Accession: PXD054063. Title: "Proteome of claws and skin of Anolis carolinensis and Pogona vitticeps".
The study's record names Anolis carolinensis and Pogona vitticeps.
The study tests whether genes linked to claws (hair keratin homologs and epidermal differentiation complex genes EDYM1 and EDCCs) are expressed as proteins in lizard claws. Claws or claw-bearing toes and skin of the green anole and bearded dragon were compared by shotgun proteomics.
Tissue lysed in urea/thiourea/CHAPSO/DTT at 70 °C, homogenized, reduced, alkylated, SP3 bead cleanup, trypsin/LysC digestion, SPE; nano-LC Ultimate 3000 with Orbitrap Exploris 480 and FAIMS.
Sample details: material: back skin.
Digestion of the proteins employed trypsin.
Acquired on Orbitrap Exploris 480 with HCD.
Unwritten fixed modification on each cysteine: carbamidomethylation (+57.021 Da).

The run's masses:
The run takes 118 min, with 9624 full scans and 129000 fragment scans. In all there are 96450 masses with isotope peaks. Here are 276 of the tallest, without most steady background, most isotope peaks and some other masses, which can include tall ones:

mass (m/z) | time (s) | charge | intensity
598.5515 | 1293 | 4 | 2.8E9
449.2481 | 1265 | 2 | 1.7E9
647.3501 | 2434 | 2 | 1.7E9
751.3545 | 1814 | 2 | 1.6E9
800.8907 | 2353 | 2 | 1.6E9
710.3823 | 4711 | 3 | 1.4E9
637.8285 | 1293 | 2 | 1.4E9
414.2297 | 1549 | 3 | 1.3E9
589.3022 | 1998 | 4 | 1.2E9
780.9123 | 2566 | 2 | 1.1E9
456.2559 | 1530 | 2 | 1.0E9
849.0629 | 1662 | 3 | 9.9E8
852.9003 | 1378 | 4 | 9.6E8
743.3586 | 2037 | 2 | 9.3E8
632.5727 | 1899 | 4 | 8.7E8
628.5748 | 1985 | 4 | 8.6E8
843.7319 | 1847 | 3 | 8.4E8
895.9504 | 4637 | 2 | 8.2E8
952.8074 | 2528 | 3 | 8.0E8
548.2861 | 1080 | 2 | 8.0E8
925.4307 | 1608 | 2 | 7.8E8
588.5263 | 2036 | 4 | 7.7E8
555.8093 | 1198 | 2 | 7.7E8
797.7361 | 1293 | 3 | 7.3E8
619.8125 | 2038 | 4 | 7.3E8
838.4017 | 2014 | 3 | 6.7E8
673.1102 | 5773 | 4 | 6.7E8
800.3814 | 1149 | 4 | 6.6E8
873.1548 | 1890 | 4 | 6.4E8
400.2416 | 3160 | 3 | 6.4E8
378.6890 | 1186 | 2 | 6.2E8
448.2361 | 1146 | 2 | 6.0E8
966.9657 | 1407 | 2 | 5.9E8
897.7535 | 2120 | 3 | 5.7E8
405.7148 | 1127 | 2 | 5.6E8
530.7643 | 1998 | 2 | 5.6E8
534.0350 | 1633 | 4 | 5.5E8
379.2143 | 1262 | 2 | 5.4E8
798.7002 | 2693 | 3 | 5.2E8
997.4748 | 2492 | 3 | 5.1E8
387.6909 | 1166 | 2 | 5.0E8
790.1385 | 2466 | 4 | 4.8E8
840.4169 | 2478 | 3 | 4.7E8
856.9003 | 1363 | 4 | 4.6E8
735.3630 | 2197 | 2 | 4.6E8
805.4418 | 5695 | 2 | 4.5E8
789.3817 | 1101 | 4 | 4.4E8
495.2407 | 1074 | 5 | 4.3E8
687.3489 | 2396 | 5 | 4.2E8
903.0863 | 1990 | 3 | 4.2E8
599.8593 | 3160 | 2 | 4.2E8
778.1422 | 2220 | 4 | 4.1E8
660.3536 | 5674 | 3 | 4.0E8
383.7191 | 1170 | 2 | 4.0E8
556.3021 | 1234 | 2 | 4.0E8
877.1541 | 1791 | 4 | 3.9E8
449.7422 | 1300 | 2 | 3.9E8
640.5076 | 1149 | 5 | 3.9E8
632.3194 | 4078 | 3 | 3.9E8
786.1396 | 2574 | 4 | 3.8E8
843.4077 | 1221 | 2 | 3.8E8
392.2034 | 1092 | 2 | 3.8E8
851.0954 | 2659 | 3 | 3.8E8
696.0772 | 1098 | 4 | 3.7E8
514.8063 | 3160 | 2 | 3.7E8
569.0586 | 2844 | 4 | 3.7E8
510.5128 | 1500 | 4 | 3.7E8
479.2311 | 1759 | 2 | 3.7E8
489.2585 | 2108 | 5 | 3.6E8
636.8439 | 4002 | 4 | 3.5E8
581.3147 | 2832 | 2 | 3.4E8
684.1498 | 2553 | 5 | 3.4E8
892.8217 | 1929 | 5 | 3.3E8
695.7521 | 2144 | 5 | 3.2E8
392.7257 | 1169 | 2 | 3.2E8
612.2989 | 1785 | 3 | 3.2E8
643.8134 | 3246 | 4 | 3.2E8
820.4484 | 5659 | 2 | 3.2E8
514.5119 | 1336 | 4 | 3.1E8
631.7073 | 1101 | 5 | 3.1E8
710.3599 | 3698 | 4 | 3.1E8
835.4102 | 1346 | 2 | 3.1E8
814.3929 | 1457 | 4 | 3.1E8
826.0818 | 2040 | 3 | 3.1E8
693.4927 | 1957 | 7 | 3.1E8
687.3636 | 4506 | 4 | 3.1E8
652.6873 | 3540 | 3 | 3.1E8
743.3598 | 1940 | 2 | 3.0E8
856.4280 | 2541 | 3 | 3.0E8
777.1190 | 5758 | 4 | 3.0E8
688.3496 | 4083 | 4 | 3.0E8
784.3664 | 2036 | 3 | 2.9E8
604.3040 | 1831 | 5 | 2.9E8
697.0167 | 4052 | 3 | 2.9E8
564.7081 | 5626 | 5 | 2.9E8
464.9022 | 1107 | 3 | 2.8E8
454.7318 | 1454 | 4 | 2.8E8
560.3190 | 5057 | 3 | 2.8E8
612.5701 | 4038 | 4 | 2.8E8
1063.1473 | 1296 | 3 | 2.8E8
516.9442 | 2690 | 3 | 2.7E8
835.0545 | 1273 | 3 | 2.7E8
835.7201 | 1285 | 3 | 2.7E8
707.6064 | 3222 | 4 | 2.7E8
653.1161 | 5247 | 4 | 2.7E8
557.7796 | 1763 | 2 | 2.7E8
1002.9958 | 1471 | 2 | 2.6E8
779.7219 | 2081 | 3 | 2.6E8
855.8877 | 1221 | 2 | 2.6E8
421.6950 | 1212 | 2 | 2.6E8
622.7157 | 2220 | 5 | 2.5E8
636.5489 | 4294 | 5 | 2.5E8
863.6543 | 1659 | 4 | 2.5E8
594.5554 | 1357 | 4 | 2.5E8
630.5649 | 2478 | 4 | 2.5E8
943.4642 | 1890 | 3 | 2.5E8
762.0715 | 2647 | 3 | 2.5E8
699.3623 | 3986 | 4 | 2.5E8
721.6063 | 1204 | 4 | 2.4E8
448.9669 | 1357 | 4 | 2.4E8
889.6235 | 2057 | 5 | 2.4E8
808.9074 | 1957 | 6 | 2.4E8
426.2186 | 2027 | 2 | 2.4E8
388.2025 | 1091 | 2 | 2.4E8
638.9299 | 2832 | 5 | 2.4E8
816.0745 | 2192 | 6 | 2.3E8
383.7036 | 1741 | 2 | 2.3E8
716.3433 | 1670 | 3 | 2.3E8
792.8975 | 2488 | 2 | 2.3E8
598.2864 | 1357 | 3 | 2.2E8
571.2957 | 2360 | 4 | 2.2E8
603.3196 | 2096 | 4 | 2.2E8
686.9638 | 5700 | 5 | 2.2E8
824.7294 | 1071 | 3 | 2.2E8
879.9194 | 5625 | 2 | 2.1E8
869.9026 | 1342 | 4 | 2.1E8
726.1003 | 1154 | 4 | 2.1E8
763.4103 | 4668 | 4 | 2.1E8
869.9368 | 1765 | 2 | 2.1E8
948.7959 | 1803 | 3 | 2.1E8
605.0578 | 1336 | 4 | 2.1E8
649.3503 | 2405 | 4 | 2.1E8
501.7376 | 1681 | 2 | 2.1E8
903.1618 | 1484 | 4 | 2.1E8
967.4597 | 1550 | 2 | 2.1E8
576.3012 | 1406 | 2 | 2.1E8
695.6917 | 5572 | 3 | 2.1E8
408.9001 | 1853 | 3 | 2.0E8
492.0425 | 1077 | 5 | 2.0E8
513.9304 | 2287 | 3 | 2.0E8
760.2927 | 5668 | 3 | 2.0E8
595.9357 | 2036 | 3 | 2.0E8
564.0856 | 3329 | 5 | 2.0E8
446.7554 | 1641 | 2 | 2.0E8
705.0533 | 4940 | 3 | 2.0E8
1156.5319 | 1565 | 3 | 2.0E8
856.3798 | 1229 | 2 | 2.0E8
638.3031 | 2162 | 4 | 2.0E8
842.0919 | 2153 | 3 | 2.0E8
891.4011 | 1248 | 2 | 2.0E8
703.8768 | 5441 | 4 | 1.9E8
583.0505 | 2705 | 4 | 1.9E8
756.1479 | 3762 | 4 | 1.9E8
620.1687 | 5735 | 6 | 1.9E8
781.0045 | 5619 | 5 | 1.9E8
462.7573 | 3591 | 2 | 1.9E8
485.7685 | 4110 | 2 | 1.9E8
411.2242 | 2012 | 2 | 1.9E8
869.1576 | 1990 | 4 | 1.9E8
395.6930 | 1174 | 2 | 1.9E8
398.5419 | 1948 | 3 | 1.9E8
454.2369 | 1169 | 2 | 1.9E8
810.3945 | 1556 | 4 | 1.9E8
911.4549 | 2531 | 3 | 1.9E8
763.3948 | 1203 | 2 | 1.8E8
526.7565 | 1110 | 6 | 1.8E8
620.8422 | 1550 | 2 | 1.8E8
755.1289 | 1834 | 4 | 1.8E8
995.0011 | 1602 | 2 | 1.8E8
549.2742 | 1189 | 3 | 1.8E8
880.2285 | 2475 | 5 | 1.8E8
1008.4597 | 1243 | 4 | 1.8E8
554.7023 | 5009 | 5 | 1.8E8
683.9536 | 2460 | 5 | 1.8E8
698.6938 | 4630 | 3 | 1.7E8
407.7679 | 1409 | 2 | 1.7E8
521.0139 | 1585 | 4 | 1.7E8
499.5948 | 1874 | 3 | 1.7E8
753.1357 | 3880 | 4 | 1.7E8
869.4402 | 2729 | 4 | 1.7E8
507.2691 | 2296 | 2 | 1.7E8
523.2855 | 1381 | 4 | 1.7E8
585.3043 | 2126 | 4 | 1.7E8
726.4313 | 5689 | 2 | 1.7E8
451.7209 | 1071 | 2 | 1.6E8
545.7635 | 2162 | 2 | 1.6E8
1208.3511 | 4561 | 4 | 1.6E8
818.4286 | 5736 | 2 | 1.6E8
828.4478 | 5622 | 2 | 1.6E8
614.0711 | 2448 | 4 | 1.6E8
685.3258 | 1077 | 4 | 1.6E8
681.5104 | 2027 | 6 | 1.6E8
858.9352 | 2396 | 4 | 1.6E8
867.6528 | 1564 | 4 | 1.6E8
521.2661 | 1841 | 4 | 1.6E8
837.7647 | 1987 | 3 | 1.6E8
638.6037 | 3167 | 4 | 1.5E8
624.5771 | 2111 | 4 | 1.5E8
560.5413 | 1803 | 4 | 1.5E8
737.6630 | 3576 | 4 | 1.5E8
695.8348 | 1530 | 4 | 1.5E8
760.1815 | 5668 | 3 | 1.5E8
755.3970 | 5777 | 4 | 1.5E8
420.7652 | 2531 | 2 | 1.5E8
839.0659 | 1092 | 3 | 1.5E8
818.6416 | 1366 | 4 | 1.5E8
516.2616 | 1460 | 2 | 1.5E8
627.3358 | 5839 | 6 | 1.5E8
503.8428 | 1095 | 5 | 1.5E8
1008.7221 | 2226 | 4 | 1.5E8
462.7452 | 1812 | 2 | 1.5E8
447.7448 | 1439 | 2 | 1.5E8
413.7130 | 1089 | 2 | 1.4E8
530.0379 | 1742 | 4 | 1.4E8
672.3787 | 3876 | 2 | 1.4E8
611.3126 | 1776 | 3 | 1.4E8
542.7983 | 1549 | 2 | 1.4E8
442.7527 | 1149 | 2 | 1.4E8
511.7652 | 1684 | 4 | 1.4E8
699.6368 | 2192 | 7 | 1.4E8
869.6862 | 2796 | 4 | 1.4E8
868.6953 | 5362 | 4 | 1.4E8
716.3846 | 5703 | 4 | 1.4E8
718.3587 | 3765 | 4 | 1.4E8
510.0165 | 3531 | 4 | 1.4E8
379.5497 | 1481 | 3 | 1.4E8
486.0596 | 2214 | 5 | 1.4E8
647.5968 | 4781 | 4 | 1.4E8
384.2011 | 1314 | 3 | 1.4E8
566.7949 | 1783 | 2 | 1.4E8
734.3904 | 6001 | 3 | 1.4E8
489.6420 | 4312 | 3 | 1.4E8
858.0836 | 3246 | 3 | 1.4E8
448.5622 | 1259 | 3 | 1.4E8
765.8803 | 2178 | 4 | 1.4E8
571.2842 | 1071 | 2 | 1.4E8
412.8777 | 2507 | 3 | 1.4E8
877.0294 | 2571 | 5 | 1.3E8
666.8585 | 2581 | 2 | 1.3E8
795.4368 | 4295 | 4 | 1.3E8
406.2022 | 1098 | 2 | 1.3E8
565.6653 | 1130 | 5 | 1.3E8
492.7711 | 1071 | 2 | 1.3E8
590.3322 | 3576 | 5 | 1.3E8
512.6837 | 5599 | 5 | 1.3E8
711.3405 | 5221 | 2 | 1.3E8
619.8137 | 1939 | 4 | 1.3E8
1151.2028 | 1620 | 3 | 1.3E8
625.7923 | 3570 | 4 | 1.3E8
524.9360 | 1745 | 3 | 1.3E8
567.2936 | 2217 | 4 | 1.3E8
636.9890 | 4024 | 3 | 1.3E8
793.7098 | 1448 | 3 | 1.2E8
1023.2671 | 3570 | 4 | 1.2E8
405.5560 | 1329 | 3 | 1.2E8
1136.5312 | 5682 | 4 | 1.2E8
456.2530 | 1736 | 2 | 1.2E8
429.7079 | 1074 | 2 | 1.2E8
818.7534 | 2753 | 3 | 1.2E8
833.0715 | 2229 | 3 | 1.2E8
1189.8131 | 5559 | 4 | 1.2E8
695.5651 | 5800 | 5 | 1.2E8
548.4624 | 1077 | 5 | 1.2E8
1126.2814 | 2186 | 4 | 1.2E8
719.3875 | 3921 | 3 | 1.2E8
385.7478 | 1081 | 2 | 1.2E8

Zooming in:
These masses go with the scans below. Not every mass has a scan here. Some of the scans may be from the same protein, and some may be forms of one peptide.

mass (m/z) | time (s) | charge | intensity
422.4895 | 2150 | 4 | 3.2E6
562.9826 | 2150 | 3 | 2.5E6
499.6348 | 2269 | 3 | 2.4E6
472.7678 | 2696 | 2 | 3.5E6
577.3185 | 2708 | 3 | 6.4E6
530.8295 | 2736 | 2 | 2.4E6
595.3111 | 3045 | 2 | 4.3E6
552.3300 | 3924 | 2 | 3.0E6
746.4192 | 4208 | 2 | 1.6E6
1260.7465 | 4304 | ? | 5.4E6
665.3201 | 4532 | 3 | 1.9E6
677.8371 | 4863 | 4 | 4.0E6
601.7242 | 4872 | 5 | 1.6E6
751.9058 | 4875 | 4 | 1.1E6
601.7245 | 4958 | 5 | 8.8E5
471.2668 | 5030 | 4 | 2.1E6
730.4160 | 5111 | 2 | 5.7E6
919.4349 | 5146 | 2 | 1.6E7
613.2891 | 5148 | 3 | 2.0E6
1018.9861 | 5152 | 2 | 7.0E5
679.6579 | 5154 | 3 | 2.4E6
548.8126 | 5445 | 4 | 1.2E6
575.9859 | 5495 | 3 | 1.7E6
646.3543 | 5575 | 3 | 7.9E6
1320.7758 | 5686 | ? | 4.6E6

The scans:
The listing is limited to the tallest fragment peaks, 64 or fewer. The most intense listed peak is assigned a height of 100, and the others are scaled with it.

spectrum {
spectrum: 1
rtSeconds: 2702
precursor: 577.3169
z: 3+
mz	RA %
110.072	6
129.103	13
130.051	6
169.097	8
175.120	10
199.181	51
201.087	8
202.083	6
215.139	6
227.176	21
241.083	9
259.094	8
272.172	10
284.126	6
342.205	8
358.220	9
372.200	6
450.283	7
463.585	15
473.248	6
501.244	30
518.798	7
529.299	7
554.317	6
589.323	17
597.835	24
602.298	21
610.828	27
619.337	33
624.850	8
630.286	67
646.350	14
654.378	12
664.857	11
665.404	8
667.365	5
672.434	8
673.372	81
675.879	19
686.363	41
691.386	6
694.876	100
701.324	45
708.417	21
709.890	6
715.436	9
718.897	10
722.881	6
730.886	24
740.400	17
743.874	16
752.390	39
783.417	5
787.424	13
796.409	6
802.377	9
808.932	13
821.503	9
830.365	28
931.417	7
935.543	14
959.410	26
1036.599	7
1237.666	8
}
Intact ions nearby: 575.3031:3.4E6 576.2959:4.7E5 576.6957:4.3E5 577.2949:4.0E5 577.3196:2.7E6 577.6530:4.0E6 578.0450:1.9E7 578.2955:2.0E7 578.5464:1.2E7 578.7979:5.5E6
Annotation: 175.120 y1 +R; 715.436 y6; 358.220 y6^2; 529.299 y9^2 +QVD; 610.828 y10^2 +Y; 646.350 y11^2 +A; 694.876 y12^2 +P; 463.585 y12^3; 752.390 y13^2 +D; 808.932 y14^2 +L; 227.176 b2 +IL; 342.205 b3 +D; 686.363 y12-NH3^2; 743.874 y13-NH3^2; 199.181 a2; 284.126 internal DPA
Interpretation: ILDPAYQVDK(carb)GGRVR [leaning]

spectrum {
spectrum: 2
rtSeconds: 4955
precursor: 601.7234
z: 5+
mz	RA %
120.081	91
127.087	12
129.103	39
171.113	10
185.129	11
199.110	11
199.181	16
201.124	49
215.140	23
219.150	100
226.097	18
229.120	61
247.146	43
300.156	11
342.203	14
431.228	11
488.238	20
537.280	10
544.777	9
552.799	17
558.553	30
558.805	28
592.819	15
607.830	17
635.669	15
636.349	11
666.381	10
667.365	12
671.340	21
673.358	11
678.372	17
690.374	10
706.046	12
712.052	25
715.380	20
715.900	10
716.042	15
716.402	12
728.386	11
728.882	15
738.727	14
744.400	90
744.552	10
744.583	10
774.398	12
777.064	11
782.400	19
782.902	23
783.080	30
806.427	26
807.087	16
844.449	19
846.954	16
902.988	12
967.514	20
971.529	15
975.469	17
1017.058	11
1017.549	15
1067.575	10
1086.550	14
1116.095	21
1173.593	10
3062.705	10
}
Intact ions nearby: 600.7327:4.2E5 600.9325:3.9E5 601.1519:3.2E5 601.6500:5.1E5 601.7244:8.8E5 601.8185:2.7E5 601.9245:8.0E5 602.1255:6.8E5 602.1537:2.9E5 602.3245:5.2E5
Annotation: 971.529 y9; 1086.550 y10 +N(deam); 607.830 y11^2 +K; 782.400 y13^2 +WY; 902.988 y15^2 +LK; 967.514 y16^2 +E; 1017.058 y17^2 +V; 678.372 y17^3; 1067.575 y18^2 +T; 712.052 y18^3; 1116.095 y19^2 +P; 744.400 y19^3; 1173.593 y20^2 +D; 806.427 y21^3 +A; 247.146 b2 +FV; 774.398 b7; 1017.549 b17^2; 129.103 y1-H2O; 219.150 a2; 171.113 internal PT-CO; 185.129 internal LA; 199.110 internal PT; 201.124 internal TV; 229.120 internal VE; 300.156 internal LAD; 342.203 internal VEL; 120.081 immonium F; 782.902 y13^2 M+1
Interpretation: FVVELADPTVELKWYKN(deam)GQEIRPSGK [fairly confident]

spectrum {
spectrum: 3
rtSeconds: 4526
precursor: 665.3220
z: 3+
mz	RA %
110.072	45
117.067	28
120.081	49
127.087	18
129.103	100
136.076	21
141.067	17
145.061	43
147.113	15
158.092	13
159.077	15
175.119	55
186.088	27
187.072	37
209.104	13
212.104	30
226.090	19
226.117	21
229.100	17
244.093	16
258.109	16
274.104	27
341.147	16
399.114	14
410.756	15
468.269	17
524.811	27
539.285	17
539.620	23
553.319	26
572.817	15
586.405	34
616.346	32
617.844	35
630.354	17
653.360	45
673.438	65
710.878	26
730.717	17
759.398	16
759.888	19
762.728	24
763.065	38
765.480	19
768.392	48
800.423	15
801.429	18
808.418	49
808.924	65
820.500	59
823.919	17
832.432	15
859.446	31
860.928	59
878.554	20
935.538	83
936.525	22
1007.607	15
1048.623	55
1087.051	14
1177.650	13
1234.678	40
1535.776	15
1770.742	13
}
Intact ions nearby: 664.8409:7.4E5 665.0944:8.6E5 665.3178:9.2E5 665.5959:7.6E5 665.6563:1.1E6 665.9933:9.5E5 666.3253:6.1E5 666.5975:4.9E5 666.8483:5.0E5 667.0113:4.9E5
Annotation: 175.119 y1 +R; 586.405 y5; 673.438 y6 +S; 820.500 y7 +F; 410.756 y7^2; 935.538 y8 +D; 468.269 y8^2; 1048.623 y9 +L; 524.811 y9^2; 1177.650 y10 +E; 1234.678 y11 +G; 617.844 y11^2; 653.360 y12^2 +A; 710.878 y13^2 +D; 1535.776 y14 +D; 768.392 y14^2; 860.928 y16^2 +GQ; 145.061 b2 +SG; 274.104 b3 +E; 158.092 y1-NH3; 759.888 y14-NH3^2; 117.067 a2; 159.077 internal GE-CO; 186.088 internal GQ; 187.072 internal GE; 244.093 internal QD; 258.109 internal AGE; 120.081 immonium F
Interpretation: SGEGQDDAGELDFSGLLKR [confident]

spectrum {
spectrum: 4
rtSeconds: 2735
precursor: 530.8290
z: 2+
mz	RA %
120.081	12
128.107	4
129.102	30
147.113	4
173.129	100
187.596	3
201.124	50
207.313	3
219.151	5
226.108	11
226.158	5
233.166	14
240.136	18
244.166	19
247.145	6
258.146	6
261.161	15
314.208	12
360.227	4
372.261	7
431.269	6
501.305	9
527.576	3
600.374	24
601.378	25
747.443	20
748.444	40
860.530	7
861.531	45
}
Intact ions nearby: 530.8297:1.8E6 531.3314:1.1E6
Annotation: 147.113 y1 +K; 244.166 y2 +P; 372.261 y3 +K; 501.305 y4 +E; 600.374 y5 +V; 747.443 y6 +F; 860.530 y7 +L; 201.124 b2 +SI; 314.208 b3 +L; 129.102 y1-H2O; 226.158 y2-H2O; 173.129 a2; 219.151 internal FV-CO; 233.166 internal LF-CO; 240.136 internal EK-H2O; 247.145 internal FV; 258.146 internal EK; 261.161 internal LF; 360.227 internal LFV; 120.081 immonium F
Interpretation: SILFVEKPK [confident]

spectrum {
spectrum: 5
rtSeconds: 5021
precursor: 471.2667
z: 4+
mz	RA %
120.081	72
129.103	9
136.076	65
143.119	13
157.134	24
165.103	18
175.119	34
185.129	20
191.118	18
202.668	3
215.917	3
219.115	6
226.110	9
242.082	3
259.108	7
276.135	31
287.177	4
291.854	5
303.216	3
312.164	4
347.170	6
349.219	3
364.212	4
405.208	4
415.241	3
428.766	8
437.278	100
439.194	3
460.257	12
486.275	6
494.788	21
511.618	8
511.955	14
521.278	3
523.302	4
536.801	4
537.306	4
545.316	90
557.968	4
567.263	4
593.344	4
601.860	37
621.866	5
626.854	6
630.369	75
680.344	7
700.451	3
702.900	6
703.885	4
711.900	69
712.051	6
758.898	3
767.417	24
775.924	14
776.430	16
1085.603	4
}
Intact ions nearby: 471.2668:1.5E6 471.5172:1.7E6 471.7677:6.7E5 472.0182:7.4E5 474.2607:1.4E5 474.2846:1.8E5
Annotation: 175.119 y1 +R; 303.216 y2 +K; 437.278 y7^2; 291.854 y7^3; 494.788 y8^2 +D; 545.316 y9^2 +T; 601.860 y10^2 +I; 630.369 y11^2 +G; 711.900 y12^2 +Y; 775.924 y13^2 +Q; 185.129 b2 +IA; 460.257 b4 +FQ; 680.344 b6 +YG; 428.766 y7-NH3^2; 486.275 y8-NH3^2; 536.801 y9-NH3^2; 593.344 y10-NH3^2; 702.900 y12-H2O^2; 767.417 y13-NH3^2; 157.134 a2; 191.118 internal AF-CO; 219.115 internal AF; 276.135 internal FQ; 347.170 internal AFQ; 120.081 immonium F; 136.076 immonium Y; 537.306 y9-NH3^2 M+1; 776.430 y13^2 M+1
Interpretation: IAFQYGITDLRGMLKR [confident]

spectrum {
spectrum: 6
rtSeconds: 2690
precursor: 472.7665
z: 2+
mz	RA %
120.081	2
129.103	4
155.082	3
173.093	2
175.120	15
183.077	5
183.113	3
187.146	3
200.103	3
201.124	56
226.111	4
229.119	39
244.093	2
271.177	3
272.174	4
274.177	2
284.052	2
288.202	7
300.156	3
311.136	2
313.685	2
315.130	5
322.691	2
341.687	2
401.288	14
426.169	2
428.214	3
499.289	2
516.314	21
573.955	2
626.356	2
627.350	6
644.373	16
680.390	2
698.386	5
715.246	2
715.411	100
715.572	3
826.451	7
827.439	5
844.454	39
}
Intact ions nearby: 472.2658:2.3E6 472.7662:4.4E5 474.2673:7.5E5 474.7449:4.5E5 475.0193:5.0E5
Annotation: 175.120 y1 +R; 288.202 y2 +L; 401.288 y3 +L; 516.314 y4 +D; 644.373 y5 +Q; 322.691 y5^2; 715.411 y6 +A; 844.454 y7 +E; 229.119 b2 +VE; 300.156 b3 +A; 428.214 b4 +Q; 271.177 y2-NH3; 499.289 y4-NH3; 626.356 y5-H2O; 627.350 y5-NH3; 313.685 y5-H2O^2; 698.386 y6-NH3; 826.451 y7-H2O; 201.124 a2; 200.103 internal AQ; 244.093 internal QD; 315.130 internal AQD
Interpretation: VEAQDLLR selected as M+1 [confident]

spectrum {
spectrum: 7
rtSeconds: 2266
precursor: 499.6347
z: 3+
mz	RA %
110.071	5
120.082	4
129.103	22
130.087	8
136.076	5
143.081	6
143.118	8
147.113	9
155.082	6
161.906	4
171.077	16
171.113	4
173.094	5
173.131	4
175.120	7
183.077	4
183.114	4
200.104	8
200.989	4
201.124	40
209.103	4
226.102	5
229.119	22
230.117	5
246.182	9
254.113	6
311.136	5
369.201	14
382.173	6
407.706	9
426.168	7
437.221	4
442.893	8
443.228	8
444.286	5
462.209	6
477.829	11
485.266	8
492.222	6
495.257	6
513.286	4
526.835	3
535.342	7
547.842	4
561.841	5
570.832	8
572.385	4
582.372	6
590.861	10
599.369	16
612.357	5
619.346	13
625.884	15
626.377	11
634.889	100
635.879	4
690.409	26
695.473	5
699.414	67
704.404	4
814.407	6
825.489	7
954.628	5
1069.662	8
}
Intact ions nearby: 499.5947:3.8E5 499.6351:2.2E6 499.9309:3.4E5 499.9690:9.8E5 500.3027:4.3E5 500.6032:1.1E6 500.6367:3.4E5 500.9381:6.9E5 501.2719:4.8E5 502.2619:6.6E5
Annotation: 147.113 y1 +K; 246.182 y2 +V; 444.286 y4 +PT; 572.385 y5 +K; 477.829 y8^2 +LLR; 1069.662 y9 +D; 535.342 y9^2; 599.369 y10^2 +Q; 634.889 y11^2 +A; 699.414 y12^2 +E; 229.119 b2 +VE; 129.103 y1-H2O; 130.087 y1-NH3; 526.835 y9-NH3^2; 590.861 y10-NH3^2; 625.884 y11-H2O^2; 626.377 y11-NH3^2; 690.409 y12-H2O^2; 201.124 a2; 200.104 internal AQ
Interpretation: VEAQDLLRKPTVK [confident]

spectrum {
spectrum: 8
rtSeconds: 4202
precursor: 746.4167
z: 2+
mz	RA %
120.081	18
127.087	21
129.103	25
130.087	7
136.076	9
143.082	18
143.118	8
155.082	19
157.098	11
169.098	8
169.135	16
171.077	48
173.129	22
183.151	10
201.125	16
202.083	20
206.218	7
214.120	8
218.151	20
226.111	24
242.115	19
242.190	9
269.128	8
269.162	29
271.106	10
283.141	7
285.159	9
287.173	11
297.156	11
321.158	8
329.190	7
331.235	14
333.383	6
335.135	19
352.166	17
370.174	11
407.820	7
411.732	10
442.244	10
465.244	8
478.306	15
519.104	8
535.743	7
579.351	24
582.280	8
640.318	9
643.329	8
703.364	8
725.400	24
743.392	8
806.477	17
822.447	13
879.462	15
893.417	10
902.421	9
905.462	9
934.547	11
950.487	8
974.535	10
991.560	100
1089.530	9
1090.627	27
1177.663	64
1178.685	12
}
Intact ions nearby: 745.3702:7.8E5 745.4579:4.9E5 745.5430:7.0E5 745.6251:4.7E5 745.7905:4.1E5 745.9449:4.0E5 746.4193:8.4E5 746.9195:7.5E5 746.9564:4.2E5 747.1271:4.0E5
Annotation: 218.151 y2 +AK; 331.235 y3 +I; 478.306 y4 +F; 579.351 y5 +T; 806.477 y7 +NI; 934.547 y8 +Q; 991.560 y9 +G; 1090.627 y10 +V; 1177.663 y11 +S; 202.083 b3 +GGS; 129.103 y1-H2O; 130.087 y1-NH3; 201.125 y2-NH3; 974.535 y9-NH3; 297.156 b4-H2O; 285.159 internal VGQ; 120.081 immonium F
Interpretation: GGSISVGQNITFIAK [confident]

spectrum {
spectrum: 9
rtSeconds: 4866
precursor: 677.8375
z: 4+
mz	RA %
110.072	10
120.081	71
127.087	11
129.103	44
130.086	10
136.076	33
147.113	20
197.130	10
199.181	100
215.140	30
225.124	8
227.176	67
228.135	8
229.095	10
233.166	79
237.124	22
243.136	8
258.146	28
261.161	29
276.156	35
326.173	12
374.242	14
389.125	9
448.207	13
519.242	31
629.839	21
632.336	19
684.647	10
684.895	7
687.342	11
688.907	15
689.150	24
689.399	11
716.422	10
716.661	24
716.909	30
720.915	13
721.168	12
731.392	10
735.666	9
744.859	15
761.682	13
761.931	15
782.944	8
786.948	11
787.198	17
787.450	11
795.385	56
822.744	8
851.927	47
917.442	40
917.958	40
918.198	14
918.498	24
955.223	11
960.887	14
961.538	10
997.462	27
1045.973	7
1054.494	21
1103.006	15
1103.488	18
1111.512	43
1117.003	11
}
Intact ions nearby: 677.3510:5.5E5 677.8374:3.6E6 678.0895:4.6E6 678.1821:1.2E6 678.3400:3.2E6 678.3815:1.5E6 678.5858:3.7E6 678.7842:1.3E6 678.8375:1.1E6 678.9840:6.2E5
Annotation: 147.113 y1 +K; 276.156 y2 +E; 448.207 y4 +GD; 519.242 y5 +A; 632.336 y6 +I; 731.392 y7 +V; 629.839 y11^2; 687.342 y12^2 +D; 744.859 y13^2 +D; 795.385 y14^2 +T; 851.927 y15^2 +L; 917.442 y16^2 +M; 997.462 y17^2 +C; 1054.494 y18^2 +N; 1111.512 y19^2 +N; 227.176 b2 +IL; 374.242 b3 +F; 129.103 y1-H2O; 130.086 y1-NH3; 258.146 y2-H2O; 1045.973 y18-NH3^2; 1103.006 y19-NH3^2; 199.181 a2; 197.130 internal LT-H2O; 215.140 internal LT; 228.135 internal IN; 229.095 internal NN; 233.166 internal LF-CO; 261.161 internal LF; 389.125 internal NNC; 110.072 immonium H; 120.081 immonium F; 136.076 immonium Y
Interpretation: ILFINNCMLTDDARYHVIAGDEK [confident]

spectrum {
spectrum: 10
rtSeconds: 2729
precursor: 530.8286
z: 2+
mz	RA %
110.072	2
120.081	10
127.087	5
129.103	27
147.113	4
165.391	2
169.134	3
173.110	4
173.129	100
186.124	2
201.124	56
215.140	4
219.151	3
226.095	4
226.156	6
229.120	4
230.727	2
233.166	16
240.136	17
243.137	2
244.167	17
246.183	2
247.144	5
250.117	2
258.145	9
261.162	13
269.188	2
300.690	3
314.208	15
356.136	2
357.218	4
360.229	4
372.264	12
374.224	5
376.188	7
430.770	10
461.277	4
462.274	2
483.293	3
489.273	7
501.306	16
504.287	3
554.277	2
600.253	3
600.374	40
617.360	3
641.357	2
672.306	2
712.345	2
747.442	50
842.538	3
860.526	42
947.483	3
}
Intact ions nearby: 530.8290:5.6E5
Same precursor as scan 4 and at about the same time. Shared peaks include that scan's b3, y1, y2, y3, y4, y5, y6 and y7.
Annotation: 147.113 y1 +K; 244.167 y2 +P; 372.264 y3 +K; 501.306 y4 +E; 600.374 y5 +V; 300.690 y5^2; 747.442 y6 +F; 374.224 y6^2; 860.526 y7 +L; 430.770 y7^2; 201.124 b2 +SI; 314.208 b3 +L; 461.277 b4 +F; 129.103 y1-H2O; 226.156 y2-H2O; 483.293 y4-H2O; 173.129 a2; 219.151 internal FV-CO; 229.120 internal VE; 233.166 internal LF-CO; 240.136 internal EK-H2O; 247.144 internal FV; 258.145 internal EK; 261.162 internal LF; 360.229 internal LFV; 376.188 internal FVE; 489.273 internal LFVE; 504.287 internal FVEK; 120.081 immonium F
Interpretation: SILFVEKPK [confident]

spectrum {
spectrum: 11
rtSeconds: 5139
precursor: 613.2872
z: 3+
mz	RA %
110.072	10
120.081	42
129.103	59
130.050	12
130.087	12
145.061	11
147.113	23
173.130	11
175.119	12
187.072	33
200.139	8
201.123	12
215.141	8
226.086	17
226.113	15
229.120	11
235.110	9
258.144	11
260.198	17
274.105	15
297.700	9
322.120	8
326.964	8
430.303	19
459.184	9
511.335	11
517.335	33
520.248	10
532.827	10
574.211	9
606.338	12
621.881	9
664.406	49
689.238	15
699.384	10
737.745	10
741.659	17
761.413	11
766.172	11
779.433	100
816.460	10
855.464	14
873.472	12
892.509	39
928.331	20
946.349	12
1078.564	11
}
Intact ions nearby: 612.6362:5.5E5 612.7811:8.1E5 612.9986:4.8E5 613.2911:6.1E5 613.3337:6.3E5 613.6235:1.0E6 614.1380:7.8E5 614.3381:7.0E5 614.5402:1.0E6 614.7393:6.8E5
Compared with scan 3, the neutral mass is about 156.10 Da lighter. Recurring here: that scan's b2 and b3. Moved by the same mass: scan 3's y5 to 430.303 (y4 here), y6 to 517.335 (y5 here), y7 to 664.406 (y6 here), y8 to 779.433 (y7 here), y9 to 892.509 (y8 here).
Annotation: 147.113 y1 +K; 260.198 y2 +L; 430.303 y4 +GL; 517.335 y5 +S; 664.406 y6 +F; 779.433 y7 +D; 892.509 y8 +L; 145.061 b2 +SG; 274.105 b3 +E; 459.184 b5 +GQ; 574.211 b6 +D; 689.238 b7 +D; 946.349 b10 +AGE; 129.103 y1-H2O; 130.087 y1-NH3; 761.413 y7-H2O; 928.331 b10-H2O; 187.072 internal GE; 201.123 internal LD-CO; 229.120 internal LD; 235.110 internal FS; 258.144 internal SGL; 120.081 immonium F
Interpretation: SGEGQDDAGELDFSGLLK [confident]

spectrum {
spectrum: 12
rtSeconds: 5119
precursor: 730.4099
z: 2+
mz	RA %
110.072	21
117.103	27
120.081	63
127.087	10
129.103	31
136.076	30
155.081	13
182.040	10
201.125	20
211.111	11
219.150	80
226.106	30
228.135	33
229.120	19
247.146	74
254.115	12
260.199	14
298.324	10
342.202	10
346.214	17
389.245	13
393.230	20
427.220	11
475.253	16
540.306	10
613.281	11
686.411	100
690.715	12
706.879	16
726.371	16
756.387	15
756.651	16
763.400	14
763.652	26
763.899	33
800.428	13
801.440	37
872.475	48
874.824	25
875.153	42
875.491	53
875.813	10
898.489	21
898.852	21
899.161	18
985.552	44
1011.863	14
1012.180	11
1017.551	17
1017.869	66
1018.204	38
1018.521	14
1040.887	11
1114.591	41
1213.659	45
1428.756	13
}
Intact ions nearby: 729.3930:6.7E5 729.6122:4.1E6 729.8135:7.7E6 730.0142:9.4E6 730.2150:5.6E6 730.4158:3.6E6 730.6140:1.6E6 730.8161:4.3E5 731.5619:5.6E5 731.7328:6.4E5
Annotation: 260.199 y2 +LK; 389.245 y3 +E; 686.411 y6 +PTV; 801.440 y7 +D; 872.475 y8 +A; 985.552 y9 +L; 1114.591 y10 +E; 1213.659 y11 +V; 247.146 b2 +FV; 346.214 b3 +V; 475.253 b4 +E; 129.103 y1-H2O; 756.387 b7-H2O; 219.150 a2; 201.125 internal TV; 211.111 internal VE-H2O; 229.120 internal VE; 342.202 internal VEL; 427.220 internal PTVE; 540.306 internal PTVEL; 120.081 immonium F
Interpretation: FVVELADPTVELK [confident]

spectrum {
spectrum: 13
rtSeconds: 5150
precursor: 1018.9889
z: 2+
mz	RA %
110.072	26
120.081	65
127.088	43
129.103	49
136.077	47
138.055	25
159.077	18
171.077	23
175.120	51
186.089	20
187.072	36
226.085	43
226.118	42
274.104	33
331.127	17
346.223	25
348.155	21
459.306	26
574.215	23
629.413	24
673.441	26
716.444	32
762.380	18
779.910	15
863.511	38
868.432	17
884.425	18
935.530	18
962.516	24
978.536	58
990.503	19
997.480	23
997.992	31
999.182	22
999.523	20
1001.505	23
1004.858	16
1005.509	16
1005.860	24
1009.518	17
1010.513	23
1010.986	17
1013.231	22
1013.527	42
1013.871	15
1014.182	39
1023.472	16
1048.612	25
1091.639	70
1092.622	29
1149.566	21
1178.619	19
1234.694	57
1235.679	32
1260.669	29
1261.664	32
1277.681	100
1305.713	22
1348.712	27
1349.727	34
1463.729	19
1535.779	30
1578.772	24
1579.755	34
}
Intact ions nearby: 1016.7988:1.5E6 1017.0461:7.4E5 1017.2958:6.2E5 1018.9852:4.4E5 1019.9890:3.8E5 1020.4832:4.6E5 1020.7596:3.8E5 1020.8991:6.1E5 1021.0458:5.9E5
Relative to scan 3, the neutral mass is about 43.02 Da heavier. Recurring here: scan 3's b3 and y1. Moved by the same mass: that scan's y5 to 629.413, y6 to 716.444, y7 to 863.511, y8 to 978.536, y9 to 1091.639.
Annotation: 175.120 y1 +R; 346.223 y2 +K(carb); 459.306 y3 +L; 629.413 y5 +GL; 716.444 y6 +S; 863.511 y7 +F; 978.536 y8 +D; 1091.639 y9 +L; 1277.681 y11 +GE; 1348.712 y12 +A; 1463.729 y13 +D; 1578.772 y14 +D; 274.104 b3 +SGE; 331.127 b4 +G; 574.215 b6 +QD; 1260.669 y11-NH3; 120.081 immonium F; 1261.664 y11-NH3 M+1
Interpretation: SGEGQDDAGELDFSGLLK(carb)R [fairly confident]

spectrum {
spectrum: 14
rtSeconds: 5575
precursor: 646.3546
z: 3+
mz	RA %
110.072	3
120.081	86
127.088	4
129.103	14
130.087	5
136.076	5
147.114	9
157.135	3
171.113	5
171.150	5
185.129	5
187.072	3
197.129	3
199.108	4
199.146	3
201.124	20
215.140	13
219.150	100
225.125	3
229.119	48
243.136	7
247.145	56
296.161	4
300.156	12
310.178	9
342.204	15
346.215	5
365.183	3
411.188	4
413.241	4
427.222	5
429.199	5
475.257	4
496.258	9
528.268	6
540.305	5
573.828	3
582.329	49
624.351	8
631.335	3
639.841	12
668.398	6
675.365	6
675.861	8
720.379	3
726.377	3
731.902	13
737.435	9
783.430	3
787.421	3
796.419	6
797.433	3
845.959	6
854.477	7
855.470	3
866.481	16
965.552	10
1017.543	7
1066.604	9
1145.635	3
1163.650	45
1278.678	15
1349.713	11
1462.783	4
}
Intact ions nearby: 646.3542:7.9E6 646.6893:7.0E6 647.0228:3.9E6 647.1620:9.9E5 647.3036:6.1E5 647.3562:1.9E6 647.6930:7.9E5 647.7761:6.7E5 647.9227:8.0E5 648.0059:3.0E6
Against scan 12, this peptide measures about 477.24 Da heavier. Recurring here: that scan's b2, b3 and b4. Shifted by that mass: that scan's y2 to 737.435 (y5 here), y3 to 866.481 (y6 here), y6 to 1163.650 (y9 here), y7 to 1278.678 (y10 here), y8 to 1349.713 (y11 here).
Annotation: 147.114 y1 +K; 310.178 y2 +Y; 496.258 y3 +W; 624.351 y4 +K; 737.435 y5 +L; 866.481 y6 +E; 965.552 y7 +V; 1066.604 y8 +T; 1163.650 y9 +P; 582.329 y9^2; 1278.678 y10 +D; 639.841 y10^2; 1349.713 y11 +A; 675.365 y11^2; 1462.783 y12 +L; 731.902 y12^2; 796.419 y13^2 +E; 845.959 y14^2 +V; 247.145 b2 +FV; 346.215 b3 +V; 475.257 b4 +E; 129.103 y1-H2O; 130.087 y1-NH3; 1145.635 y9-H2O; 631.335 y10-NH3^2; 787.421 y13-H2O^2; 219.150 a2; 157.135 internal LA-CO; 171.113 internal PT-CO; 171.150 internal VV-CO; 185.129 internal LA; 187.072 internal AD; 199.108 internal PT; 199.146 internal VV; 201.124 internal TV; 215.140 internal EL-CO; 225.125 internal EL-H2O; 229.119 internal VE; 243.136 internal EL; 300.156 internal LAD; 342.204 internal VEL; 413.241 internal VELA; 427.222 internal PTVE; 429.199 internal ELAD; 540.305 internal PTVEL; 668.398 internal PTVELK; 120.081 immonium F; 136.076 immonium Y; 675.861 y11^2 M+1
Interpretation: FVVELADPTVELKWYK [confident]

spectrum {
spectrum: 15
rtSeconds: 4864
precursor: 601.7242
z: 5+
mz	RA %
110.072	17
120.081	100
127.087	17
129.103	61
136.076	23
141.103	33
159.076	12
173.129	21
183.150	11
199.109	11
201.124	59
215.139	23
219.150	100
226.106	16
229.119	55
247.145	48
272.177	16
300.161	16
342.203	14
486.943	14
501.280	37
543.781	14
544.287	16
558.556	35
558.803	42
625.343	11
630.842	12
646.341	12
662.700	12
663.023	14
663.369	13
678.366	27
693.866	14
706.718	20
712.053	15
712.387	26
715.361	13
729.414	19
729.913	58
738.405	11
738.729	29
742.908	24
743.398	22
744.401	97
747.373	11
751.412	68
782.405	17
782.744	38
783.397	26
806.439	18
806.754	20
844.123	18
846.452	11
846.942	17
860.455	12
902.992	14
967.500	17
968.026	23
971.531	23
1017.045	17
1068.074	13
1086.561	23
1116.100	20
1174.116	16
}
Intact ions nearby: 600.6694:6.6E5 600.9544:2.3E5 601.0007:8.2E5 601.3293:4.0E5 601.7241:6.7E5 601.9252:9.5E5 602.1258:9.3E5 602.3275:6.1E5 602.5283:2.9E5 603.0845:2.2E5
The same precursor as scan 2, but 2 min earlier. The peaks in common include scan 2's y13^2, y15^2, y16^2, y17^2, y17^3, y18^3, y19^2 and y19^3.
Annotation: 971.531 y9; 1086.561 y10 +N(deam); 543.781 y10^2; 782.405 y13^2 +WYK; 846.452 y14^2 +K; 902.992 y15^2 +L; 967.500 y16^2 +E; 1017.045 y17^2 +V; 678.366 y17^3; 712.053 y18^3 +T; 1116.100 y19^2 +P; 744.401 y19^3; 782.744 y20^3 +D; 844.123 y22^3 +LA; 247.145 b2 +FV; 783.397 b20^3; 129.103 y1-H2O; 712.387 b13-H2O^2; 219.150 a2; 173.129 internal TV-CO; 199.109 internal PT; 201.124 internal TV; 229.119 internal VE; 342.203 internal VEL; 120.081 immonium F; 136.076 immonium Y; 544.287 y10^2 M+1
Interpretation: FVVELADPTVELKWYKN(deam)GQEIRPSGK [confident]

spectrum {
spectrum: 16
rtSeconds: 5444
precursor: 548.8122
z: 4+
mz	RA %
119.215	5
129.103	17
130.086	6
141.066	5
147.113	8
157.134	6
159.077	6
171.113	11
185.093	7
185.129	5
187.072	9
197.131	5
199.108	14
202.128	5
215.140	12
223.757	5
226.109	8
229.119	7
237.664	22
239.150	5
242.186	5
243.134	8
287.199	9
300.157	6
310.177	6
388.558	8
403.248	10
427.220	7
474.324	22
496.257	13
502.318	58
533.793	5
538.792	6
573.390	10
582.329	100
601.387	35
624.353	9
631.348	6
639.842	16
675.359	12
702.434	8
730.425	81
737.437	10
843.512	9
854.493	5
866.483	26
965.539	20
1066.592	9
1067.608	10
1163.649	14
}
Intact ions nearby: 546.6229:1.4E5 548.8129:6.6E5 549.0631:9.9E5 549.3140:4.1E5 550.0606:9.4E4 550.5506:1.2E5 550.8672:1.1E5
Against scan 14, the neutral mass is about 255.18 Da heavier. The peaks in common include that scan's y5, y6, y7, y8, y9, y9^2, y10^2 and y11^2. Shifted by that mass: that scan's b2 to 502.318 (b4 here), b3 to 601.387 (b5 here), b4 to 730.425 (b6 here).
Annotation: 147.113 y1 +K; 310.177 y2 +Y; 496.257 y3 +W; 624.353 y4 +K; 737.437 y5 +L; 866.483 y6 +E; 965.539 y7 +V; 1066.592 y8 +T; 533.793 y8^2; 1163.649 y9 +P; 582.329 y9^2; 388.558 y9^3; 639.842 y10^2 +D; 675.359 y11^2 +A; 403.248 b3 +VRF; 202.128 b3^2; 502.318 b4 +V; 601.387 b5 +V; 730.425 b6 +E; 843.512 b7 +L; 129.103 y1-H2O; 130.086 y1-NH3; 239.150 b2-NH3; 474.324 a4; 573.390 a5; 702.434 a6; 157.134 internal LA-CO; 159.077 internal AD-CO; 171.113 internal PT-CO; 185.129 internal LA; 187.072 internal AD; 199.108 internal PT; 215.140 internal EL-CO; 229.119 internal VE; 242.186 internal LK; 243.134 internal EL; 300.157 internal LAD; 427.220 internal PTVE
Interpretation: VRFVVELADPTVELKWYK [confident]

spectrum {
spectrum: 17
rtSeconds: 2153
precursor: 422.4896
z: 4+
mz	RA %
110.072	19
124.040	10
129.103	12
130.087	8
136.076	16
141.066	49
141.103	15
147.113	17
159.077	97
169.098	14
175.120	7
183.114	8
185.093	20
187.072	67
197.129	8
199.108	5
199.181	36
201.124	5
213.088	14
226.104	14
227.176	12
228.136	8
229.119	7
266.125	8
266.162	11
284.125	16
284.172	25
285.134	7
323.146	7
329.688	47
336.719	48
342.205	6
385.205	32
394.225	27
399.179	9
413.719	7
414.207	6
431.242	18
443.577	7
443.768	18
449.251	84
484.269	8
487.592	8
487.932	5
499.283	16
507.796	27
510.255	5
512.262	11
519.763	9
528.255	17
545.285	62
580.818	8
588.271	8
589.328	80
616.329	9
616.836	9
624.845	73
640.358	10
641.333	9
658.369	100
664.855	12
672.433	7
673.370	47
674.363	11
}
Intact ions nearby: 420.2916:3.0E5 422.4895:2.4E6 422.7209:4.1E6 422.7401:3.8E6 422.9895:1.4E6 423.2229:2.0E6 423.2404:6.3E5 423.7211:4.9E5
Annotation: 175.120 y1 +R; 672.433 y6; 336.719 y6^2; 394.225 y7^2 +D; 443.768 y8^2 +V; 507.796 y9^2 +Q; 589.328 y10^2 +Y; 624.845 y11^2 +A; 673.370 y12^2 +P; 449.251 y12^3; 487.592 y13^3 +D; 227.176 b2 +IL; 342.205 b3 +D; 499.283 y9-NH3^2; 580.818 y10-NH3^2; 616.329 y11-NH3^2; 664.855 y12-NH3^2; 199.181 a2; 284.125 internal DPA; 136.076 immonium Y; 616.836 y11-NH3^2 M+1
Interpretation: ILDPAYQVDKGGRVR [confident]

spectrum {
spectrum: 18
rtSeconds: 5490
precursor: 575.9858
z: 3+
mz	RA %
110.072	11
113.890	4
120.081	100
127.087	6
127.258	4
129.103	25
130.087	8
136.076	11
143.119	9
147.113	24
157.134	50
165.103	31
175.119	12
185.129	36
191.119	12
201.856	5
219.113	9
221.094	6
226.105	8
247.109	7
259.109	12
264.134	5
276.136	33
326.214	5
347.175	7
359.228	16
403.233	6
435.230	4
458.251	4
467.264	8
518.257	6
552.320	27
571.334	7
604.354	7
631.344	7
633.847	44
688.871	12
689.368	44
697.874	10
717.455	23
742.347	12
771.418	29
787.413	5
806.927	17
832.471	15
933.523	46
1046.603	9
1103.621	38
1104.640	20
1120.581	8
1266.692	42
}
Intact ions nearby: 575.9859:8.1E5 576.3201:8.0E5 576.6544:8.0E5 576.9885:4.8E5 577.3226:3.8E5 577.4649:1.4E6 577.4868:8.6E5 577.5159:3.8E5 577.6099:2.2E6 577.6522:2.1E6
Compared with scan 5, the neutral mass is about 156.10 Da lighter. Shared peaks include scan 5's b2. Shifted by that mass, divided by the ion's charge: that scan's y2 to 147.113 (y1 here), y7^2 to 359.228 (y6^2 here), y9^2 to 467.264 (y8^2 here), y11^2 to 552.320 (y10^2 here), y12^2 to 633.847 (y11^2 here).
Annotation: 147.113 y1 +K; 604.354 y5; 717.455 y6 +L; 359.228 y6^2; 832.471 y7 +D; 933.523 y8 +T; 467.264 y8^2; 1046.603 y9 +I; 1103.621 y10 +G; 552.320 y10^2; 1266.692 y11 +Y; 633.847 y11^2; 697.874 y12^2 +Q; 771.418 y13^2 +F; 806.927 y14^2 +A; 185.129 b2 +IA; 129.103 y1-H2O; 130.087 y1-NH3; 458.251 y8-H2O^2; 688.871 y12-H2O^2; 689.368 y12-NH3^2; 631.344 b11-NH3^2; 157.134 a2; 191.119 internal AF-CO; 219.113 internal AF; 221.094 internal YG; 276.136 internal FQ; 120.081 immonium F; 136.076 immonium Y
Interpretation: IAFQYGITDLRGMLK [confident]

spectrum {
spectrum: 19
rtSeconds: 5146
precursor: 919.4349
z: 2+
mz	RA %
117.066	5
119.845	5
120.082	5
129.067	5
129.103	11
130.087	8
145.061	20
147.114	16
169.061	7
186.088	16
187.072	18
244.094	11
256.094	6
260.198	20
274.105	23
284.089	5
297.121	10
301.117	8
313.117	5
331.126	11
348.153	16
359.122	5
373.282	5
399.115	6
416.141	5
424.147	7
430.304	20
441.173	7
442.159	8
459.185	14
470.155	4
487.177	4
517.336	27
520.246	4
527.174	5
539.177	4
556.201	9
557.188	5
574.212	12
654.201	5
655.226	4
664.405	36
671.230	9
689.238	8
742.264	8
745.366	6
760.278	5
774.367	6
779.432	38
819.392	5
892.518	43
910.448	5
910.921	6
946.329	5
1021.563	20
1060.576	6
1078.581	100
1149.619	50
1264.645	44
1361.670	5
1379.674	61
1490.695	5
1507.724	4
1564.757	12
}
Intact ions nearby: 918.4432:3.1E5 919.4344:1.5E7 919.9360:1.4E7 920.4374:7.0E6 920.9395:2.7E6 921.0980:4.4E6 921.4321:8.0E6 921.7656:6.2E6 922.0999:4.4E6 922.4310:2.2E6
Same neutral mass as scan 11, in a different charge state and at about the same time. Shared peaks include scan 11's b7, y1, y2, y4, y5, y6, y7 and y8.
Annotation: 147.114 y1 +K; 260.198 y2 +L; 373.282 y3 +L; 430.304 y4 +G; 517.336 y5 +S; 664.405 y6 +F; 779.432 y7 +D; 892.518 y8 +L; 1021.563 y9 +E; 1078.581 y10 +G; 1149.619 y11 +A; 1264.645 y12 +D; 1379.674 y13 +D; 1507.724 y14 +Q; 1564.757 y15 +G; 145.061 b2 +SG; 274.105 b3 +E; 331.126 b4 +G; 459.185 b5 +Q; 574.212 b6 +D; 689.238 b7 +D; 760.278 b8 +A; 129.103 y1-H2O; 130.087 y1-NH3; 1060.576 y10-H2O; 1361.670 y13-H2O; 1490.695 y14-NH3; 745.366 y14-H2O^2; 774.367 y15-NH3^2; 256.094 b3-H2O; 313.117 b4-H2O; 441.173 b5-H2O; 442.159 b5-NH3; 556.201 b6-H2O; 557.188 b6-NH3; 671.230 b7-H2O; 742.264 b8-H2O; 117.066 a2; 910.921 precursor-NH3^2; 129.067 internal AG; 169.061 internal GE-H2O; 186.088 internal GQ; 187.072 internal GE; 244.094 internal QD; 301.117 internal GQD; 359.122 internal QDD; 416.141 internal GQDD; 120.082 immonium F
Interpretation: SGEGQDDAGELDFSGLLK [confident]

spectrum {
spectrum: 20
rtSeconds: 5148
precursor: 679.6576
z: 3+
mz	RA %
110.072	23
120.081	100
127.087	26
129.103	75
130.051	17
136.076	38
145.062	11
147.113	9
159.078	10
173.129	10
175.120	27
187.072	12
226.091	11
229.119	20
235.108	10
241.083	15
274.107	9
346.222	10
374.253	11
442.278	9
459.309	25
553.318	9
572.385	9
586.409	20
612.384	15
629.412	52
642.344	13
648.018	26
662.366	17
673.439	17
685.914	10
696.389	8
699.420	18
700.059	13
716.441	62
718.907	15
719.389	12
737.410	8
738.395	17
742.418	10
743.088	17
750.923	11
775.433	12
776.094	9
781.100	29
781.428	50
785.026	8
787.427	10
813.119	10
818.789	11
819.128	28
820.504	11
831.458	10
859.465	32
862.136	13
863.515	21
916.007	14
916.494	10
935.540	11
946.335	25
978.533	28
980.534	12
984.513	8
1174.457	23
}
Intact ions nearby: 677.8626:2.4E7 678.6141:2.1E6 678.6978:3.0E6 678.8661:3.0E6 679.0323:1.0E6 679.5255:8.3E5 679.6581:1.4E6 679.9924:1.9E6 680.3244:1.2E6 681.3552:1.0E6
Same neutral mass as scan 13, in a different charge state and at about the same time. The peaks in common include that scan's b3, y1, y2, y3, y5, y6, y7 and y8.
Annotation: 175.120 y1 +R; 346.222 y2 +K(carb); 459.309 y3 +L; 572.385 y4 +L; 629.412 y5 +G; 716.441 y6 +S; 863.515 y7 +F; 978.533 y8 +D; 145.062 b2 +SG; 274.107 b3 +E; 946.335 b10; 1174.457 b12 +LD; 442.278 y3-NH3; 612.384 y5-NH3; 699.420 y6-NH3; 120.081 immonium F
Interpretation: SGEGQDDAGELDFSGLLK(carb)R [fairly confident]

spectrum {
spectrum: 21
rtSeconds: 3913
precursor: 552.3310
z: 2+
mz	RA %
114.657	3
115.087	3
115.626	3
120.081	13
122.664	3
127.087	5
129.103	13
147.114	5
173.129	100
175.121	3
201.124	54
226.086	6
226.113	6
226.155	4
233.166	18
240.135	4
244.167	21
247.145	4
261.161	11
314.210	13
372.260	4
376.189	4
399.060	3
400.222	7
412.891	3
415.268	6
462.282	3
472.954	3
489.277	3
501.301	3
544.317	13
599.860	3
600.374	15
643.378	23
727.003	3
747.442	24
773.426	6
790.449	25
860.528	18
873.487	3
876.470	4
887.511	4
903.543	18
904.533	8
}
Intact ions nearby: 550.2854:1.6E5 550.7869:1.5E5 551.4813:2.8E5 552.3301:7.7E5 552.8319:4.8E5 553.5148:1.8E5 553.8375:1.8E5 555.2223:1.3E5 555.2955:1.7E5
Against scan 4, this peptide measures about 43.00 Da heavier. Recurring here: scan 4's b2, b3, y1 and y2. Shifted by that mass: that scan's y3 to 415.268, y4 to 544.317, y5 to 643.378, y6 to 790.449, y7 to 903.543.
Annotation: 147.114 y1 +K; 244.167 y2 +P; 415.268 y3 +K(carb); 544.317 y4 +E; 643.378 y5 +V; 790.449 y6 +F; 903.543 y7 +L; 201.124 b2 +SI; 314.210 b3 +L; 129.103 y1-H2O; 226.155 y2-H2O; 773.426 y6-NH3; 173.129 a2; 233.166 internal LF-CO; 247.145 internal FV; 261.161 internal LF; 376.189 internal FVE; 400.222 internal VEK(carb); 489.277 internal LFVE; 120.081 immonium F
Interpretation: SILFVEK(carb)PK [fairly confident]

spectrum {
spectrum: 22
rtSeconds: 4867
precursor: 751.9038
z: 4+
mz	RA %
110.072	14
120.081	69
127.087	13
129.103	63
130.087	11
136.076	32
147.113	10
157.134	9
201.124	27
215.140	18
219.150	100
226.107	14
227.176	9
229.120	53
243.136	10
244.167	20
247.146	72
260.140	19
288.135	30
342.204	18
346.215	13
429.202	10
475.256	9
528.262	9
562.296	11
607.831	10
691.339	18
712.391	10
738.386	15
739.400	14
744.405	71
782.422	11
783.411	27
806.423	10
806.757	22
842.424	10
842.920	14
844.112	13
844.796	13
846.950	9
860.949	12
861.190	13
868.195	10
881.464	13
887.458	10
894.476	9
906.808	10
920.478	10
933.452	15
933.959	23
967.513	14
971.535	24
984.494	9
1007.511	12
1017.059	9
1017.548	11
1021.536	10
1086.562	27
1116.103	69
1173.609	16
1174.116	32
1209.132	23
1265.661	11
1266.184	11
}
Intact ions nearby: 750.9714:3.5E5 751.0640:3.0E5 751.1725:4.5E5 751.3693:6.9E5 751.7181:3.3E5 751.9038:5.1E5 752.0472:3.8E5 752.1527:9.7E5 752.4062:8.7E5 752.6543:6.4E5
Same neutral mass as scan 15, in a different charge state and at about the same time. The peaks in common include that scan's b20^3, y9, y10, y16^2, y17^2, y19^2, y19^3 and y22^3.
Annotation: 147.113 y1 +K; 971.535 y9; 1086.562 y10 +N(deam); 607.831 y11^2 +K; 967.513 y16^2; 1017.059 y17^2 +V; 1116.103 y19^2 +PT; 744.405 y19^3; 1173.609 y20^2 +D; 1209.132 y21^2 +A; 806.423 y21^3; 1265.661 y22^2 +L; 844.112 y22^3; 247.146 b2 +FV; 346.215 b3 +V; 475.256 b4 +E; 1017.548 b17^2; 783.411 b20^3 +GQE; 129.103 y1-H2O; 130.087 y1-NH3; 894.476 y15-NH3^2; 712.391 b13-H2O^2; 887.458 b15-NH3^2; 219.150 a2; 201.124 internal TV; 215.140 internal EL-CO; 229.120 internal VE; 243.136 internal EL; 342.204 internal VEL; 429.202 internal ELAD; 120.081 immonium F; 136.076 immonium Y; 806.757 y21^3 M+1; 1174.116 y20^2 M+1
Interpretation: FVVELADPTVELKWYKN(deam)GQEIRPSGK [confident]

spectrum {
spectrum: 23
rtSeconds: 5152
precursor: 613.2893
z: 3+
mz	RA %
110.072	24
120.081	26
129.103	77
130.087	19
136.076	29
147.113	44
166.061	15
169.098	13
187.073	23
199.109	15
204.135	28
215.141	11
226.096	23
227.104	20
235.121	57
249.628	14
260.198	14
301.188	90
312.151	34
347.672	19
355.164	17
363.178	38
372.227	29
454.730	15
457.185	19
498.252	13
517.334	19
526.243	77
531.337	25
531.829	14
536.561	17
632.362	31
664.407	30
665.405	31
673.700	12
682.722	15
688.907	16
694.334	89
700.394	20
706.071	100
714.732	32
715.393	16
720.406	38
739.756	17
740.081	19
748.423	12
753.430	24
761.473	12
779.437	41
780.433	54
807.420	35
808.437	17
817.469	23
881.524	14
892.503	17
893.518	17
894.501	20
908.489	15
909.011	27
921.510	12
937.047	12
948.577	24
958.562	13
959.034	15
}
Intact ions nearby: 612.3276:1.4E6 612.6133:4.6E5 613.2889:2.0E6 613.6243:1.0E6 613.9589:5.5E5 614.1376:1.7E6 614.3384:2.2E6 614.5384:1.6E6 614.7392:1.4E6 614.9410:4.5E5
Same precursor as scan 11 and at about the same time. The peaks in common include scan 11's y1, y2, y5, y6, y7 and y8.
Annotation: 147.113 y1 +K; 260.198 y2 +L; 517.334 y5 +SGL; 664.407 y6 +F; 779.437 y7 +D; 892.503 y8 +L; 129.103 y1-H2O; 130.087 y1-NH3; 120.081 immonium F
Interpretation: SGEGQDDAGELDFSGLLK [fairly confident]

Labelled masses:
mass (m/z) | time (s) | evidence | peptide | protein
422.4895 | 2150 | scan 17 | ILDPAYQVDKGGRVR | MYBPC1
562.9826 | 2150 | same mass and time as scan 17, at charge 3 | ILDPAYQVDKGGRVR | MYBPC1
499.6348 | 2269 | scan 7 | VEAQDLLRKPTVK | MYBPC1
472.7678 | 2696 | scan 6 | VEAQDLLR selected as M+1 | MYBPC1
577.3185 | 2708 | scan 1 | ILDPAYQVDK(carb)GGRVR (uncertain) | MYBPC1, if the peptide is right
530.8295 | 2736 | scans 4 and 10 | SILFVEKPK | MYBPC1
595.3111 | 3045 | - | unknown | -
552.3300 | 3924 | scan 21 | SILFVEK(carb)PK | MYBPC1
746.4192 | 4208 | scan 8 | GGSISVGQNITFIAK | MYBPC1
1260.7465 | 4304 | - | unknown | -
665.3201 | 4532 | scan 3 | SGEGQDDAGELDFSGLLKR | MYBPC1
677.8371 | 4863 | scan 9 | ILFINNCMLTDDARYHVIAGDEK | MYBPC1
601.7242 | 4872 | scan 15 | FVVELADPTVELKWYKN(deam)GQEIRPSGK | MYBPC1
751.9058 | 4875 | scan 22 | FVVELADPTVELKWYKN(deam)GQEIRPSGK | MYBPC1
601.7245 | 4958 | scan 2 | FVVELADPTVELKWYKN(deam)GQEIRPSGK | MYBPC1
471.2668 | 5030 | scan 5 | IAFQYGITDLRGMLKR | MYBPC1
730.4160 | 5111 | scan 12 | FVVELADPTVELK | MYBPC1
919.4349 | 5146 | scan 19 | SGEGQDDAGELDFSGLLK | MYBPC1
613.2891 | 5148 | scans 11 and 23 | SGEGQDDAGELDFSGLLK | MYBPC1
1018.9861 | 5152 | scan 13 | SGEGQDDAGELDFSGLLK(carb)R | MYBPC1
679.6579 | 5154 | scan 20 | SGEGQDDAGELDFSGLLK(carb)R | MYBPC1
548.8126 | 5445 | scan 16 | VRFVVELADPTVELKWYK | MYBPC1
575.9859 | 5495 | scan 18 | IAFQYGITDLRGMLK | MYBPC1
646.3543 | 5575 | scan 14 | FVVELADPTVELKWYK | MYBPC1
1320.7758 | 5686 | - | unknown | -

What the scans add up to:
- Scans 2, 3, 4, 5, 6, 7, 8, 9, 10, 11, 12, 13, 14, 15, 16, 17, 18, 19, 20, 21, 22 and 23: 14 peptides of Myosin-binding protein C, slow-type isoform X1 (MYBPC1, A0A6J0U5T7). These scans cover residues 108-144, 228-246, 275-290, 307-347 and 358-380 of its 1243 residues. Scan 1 may belong here too.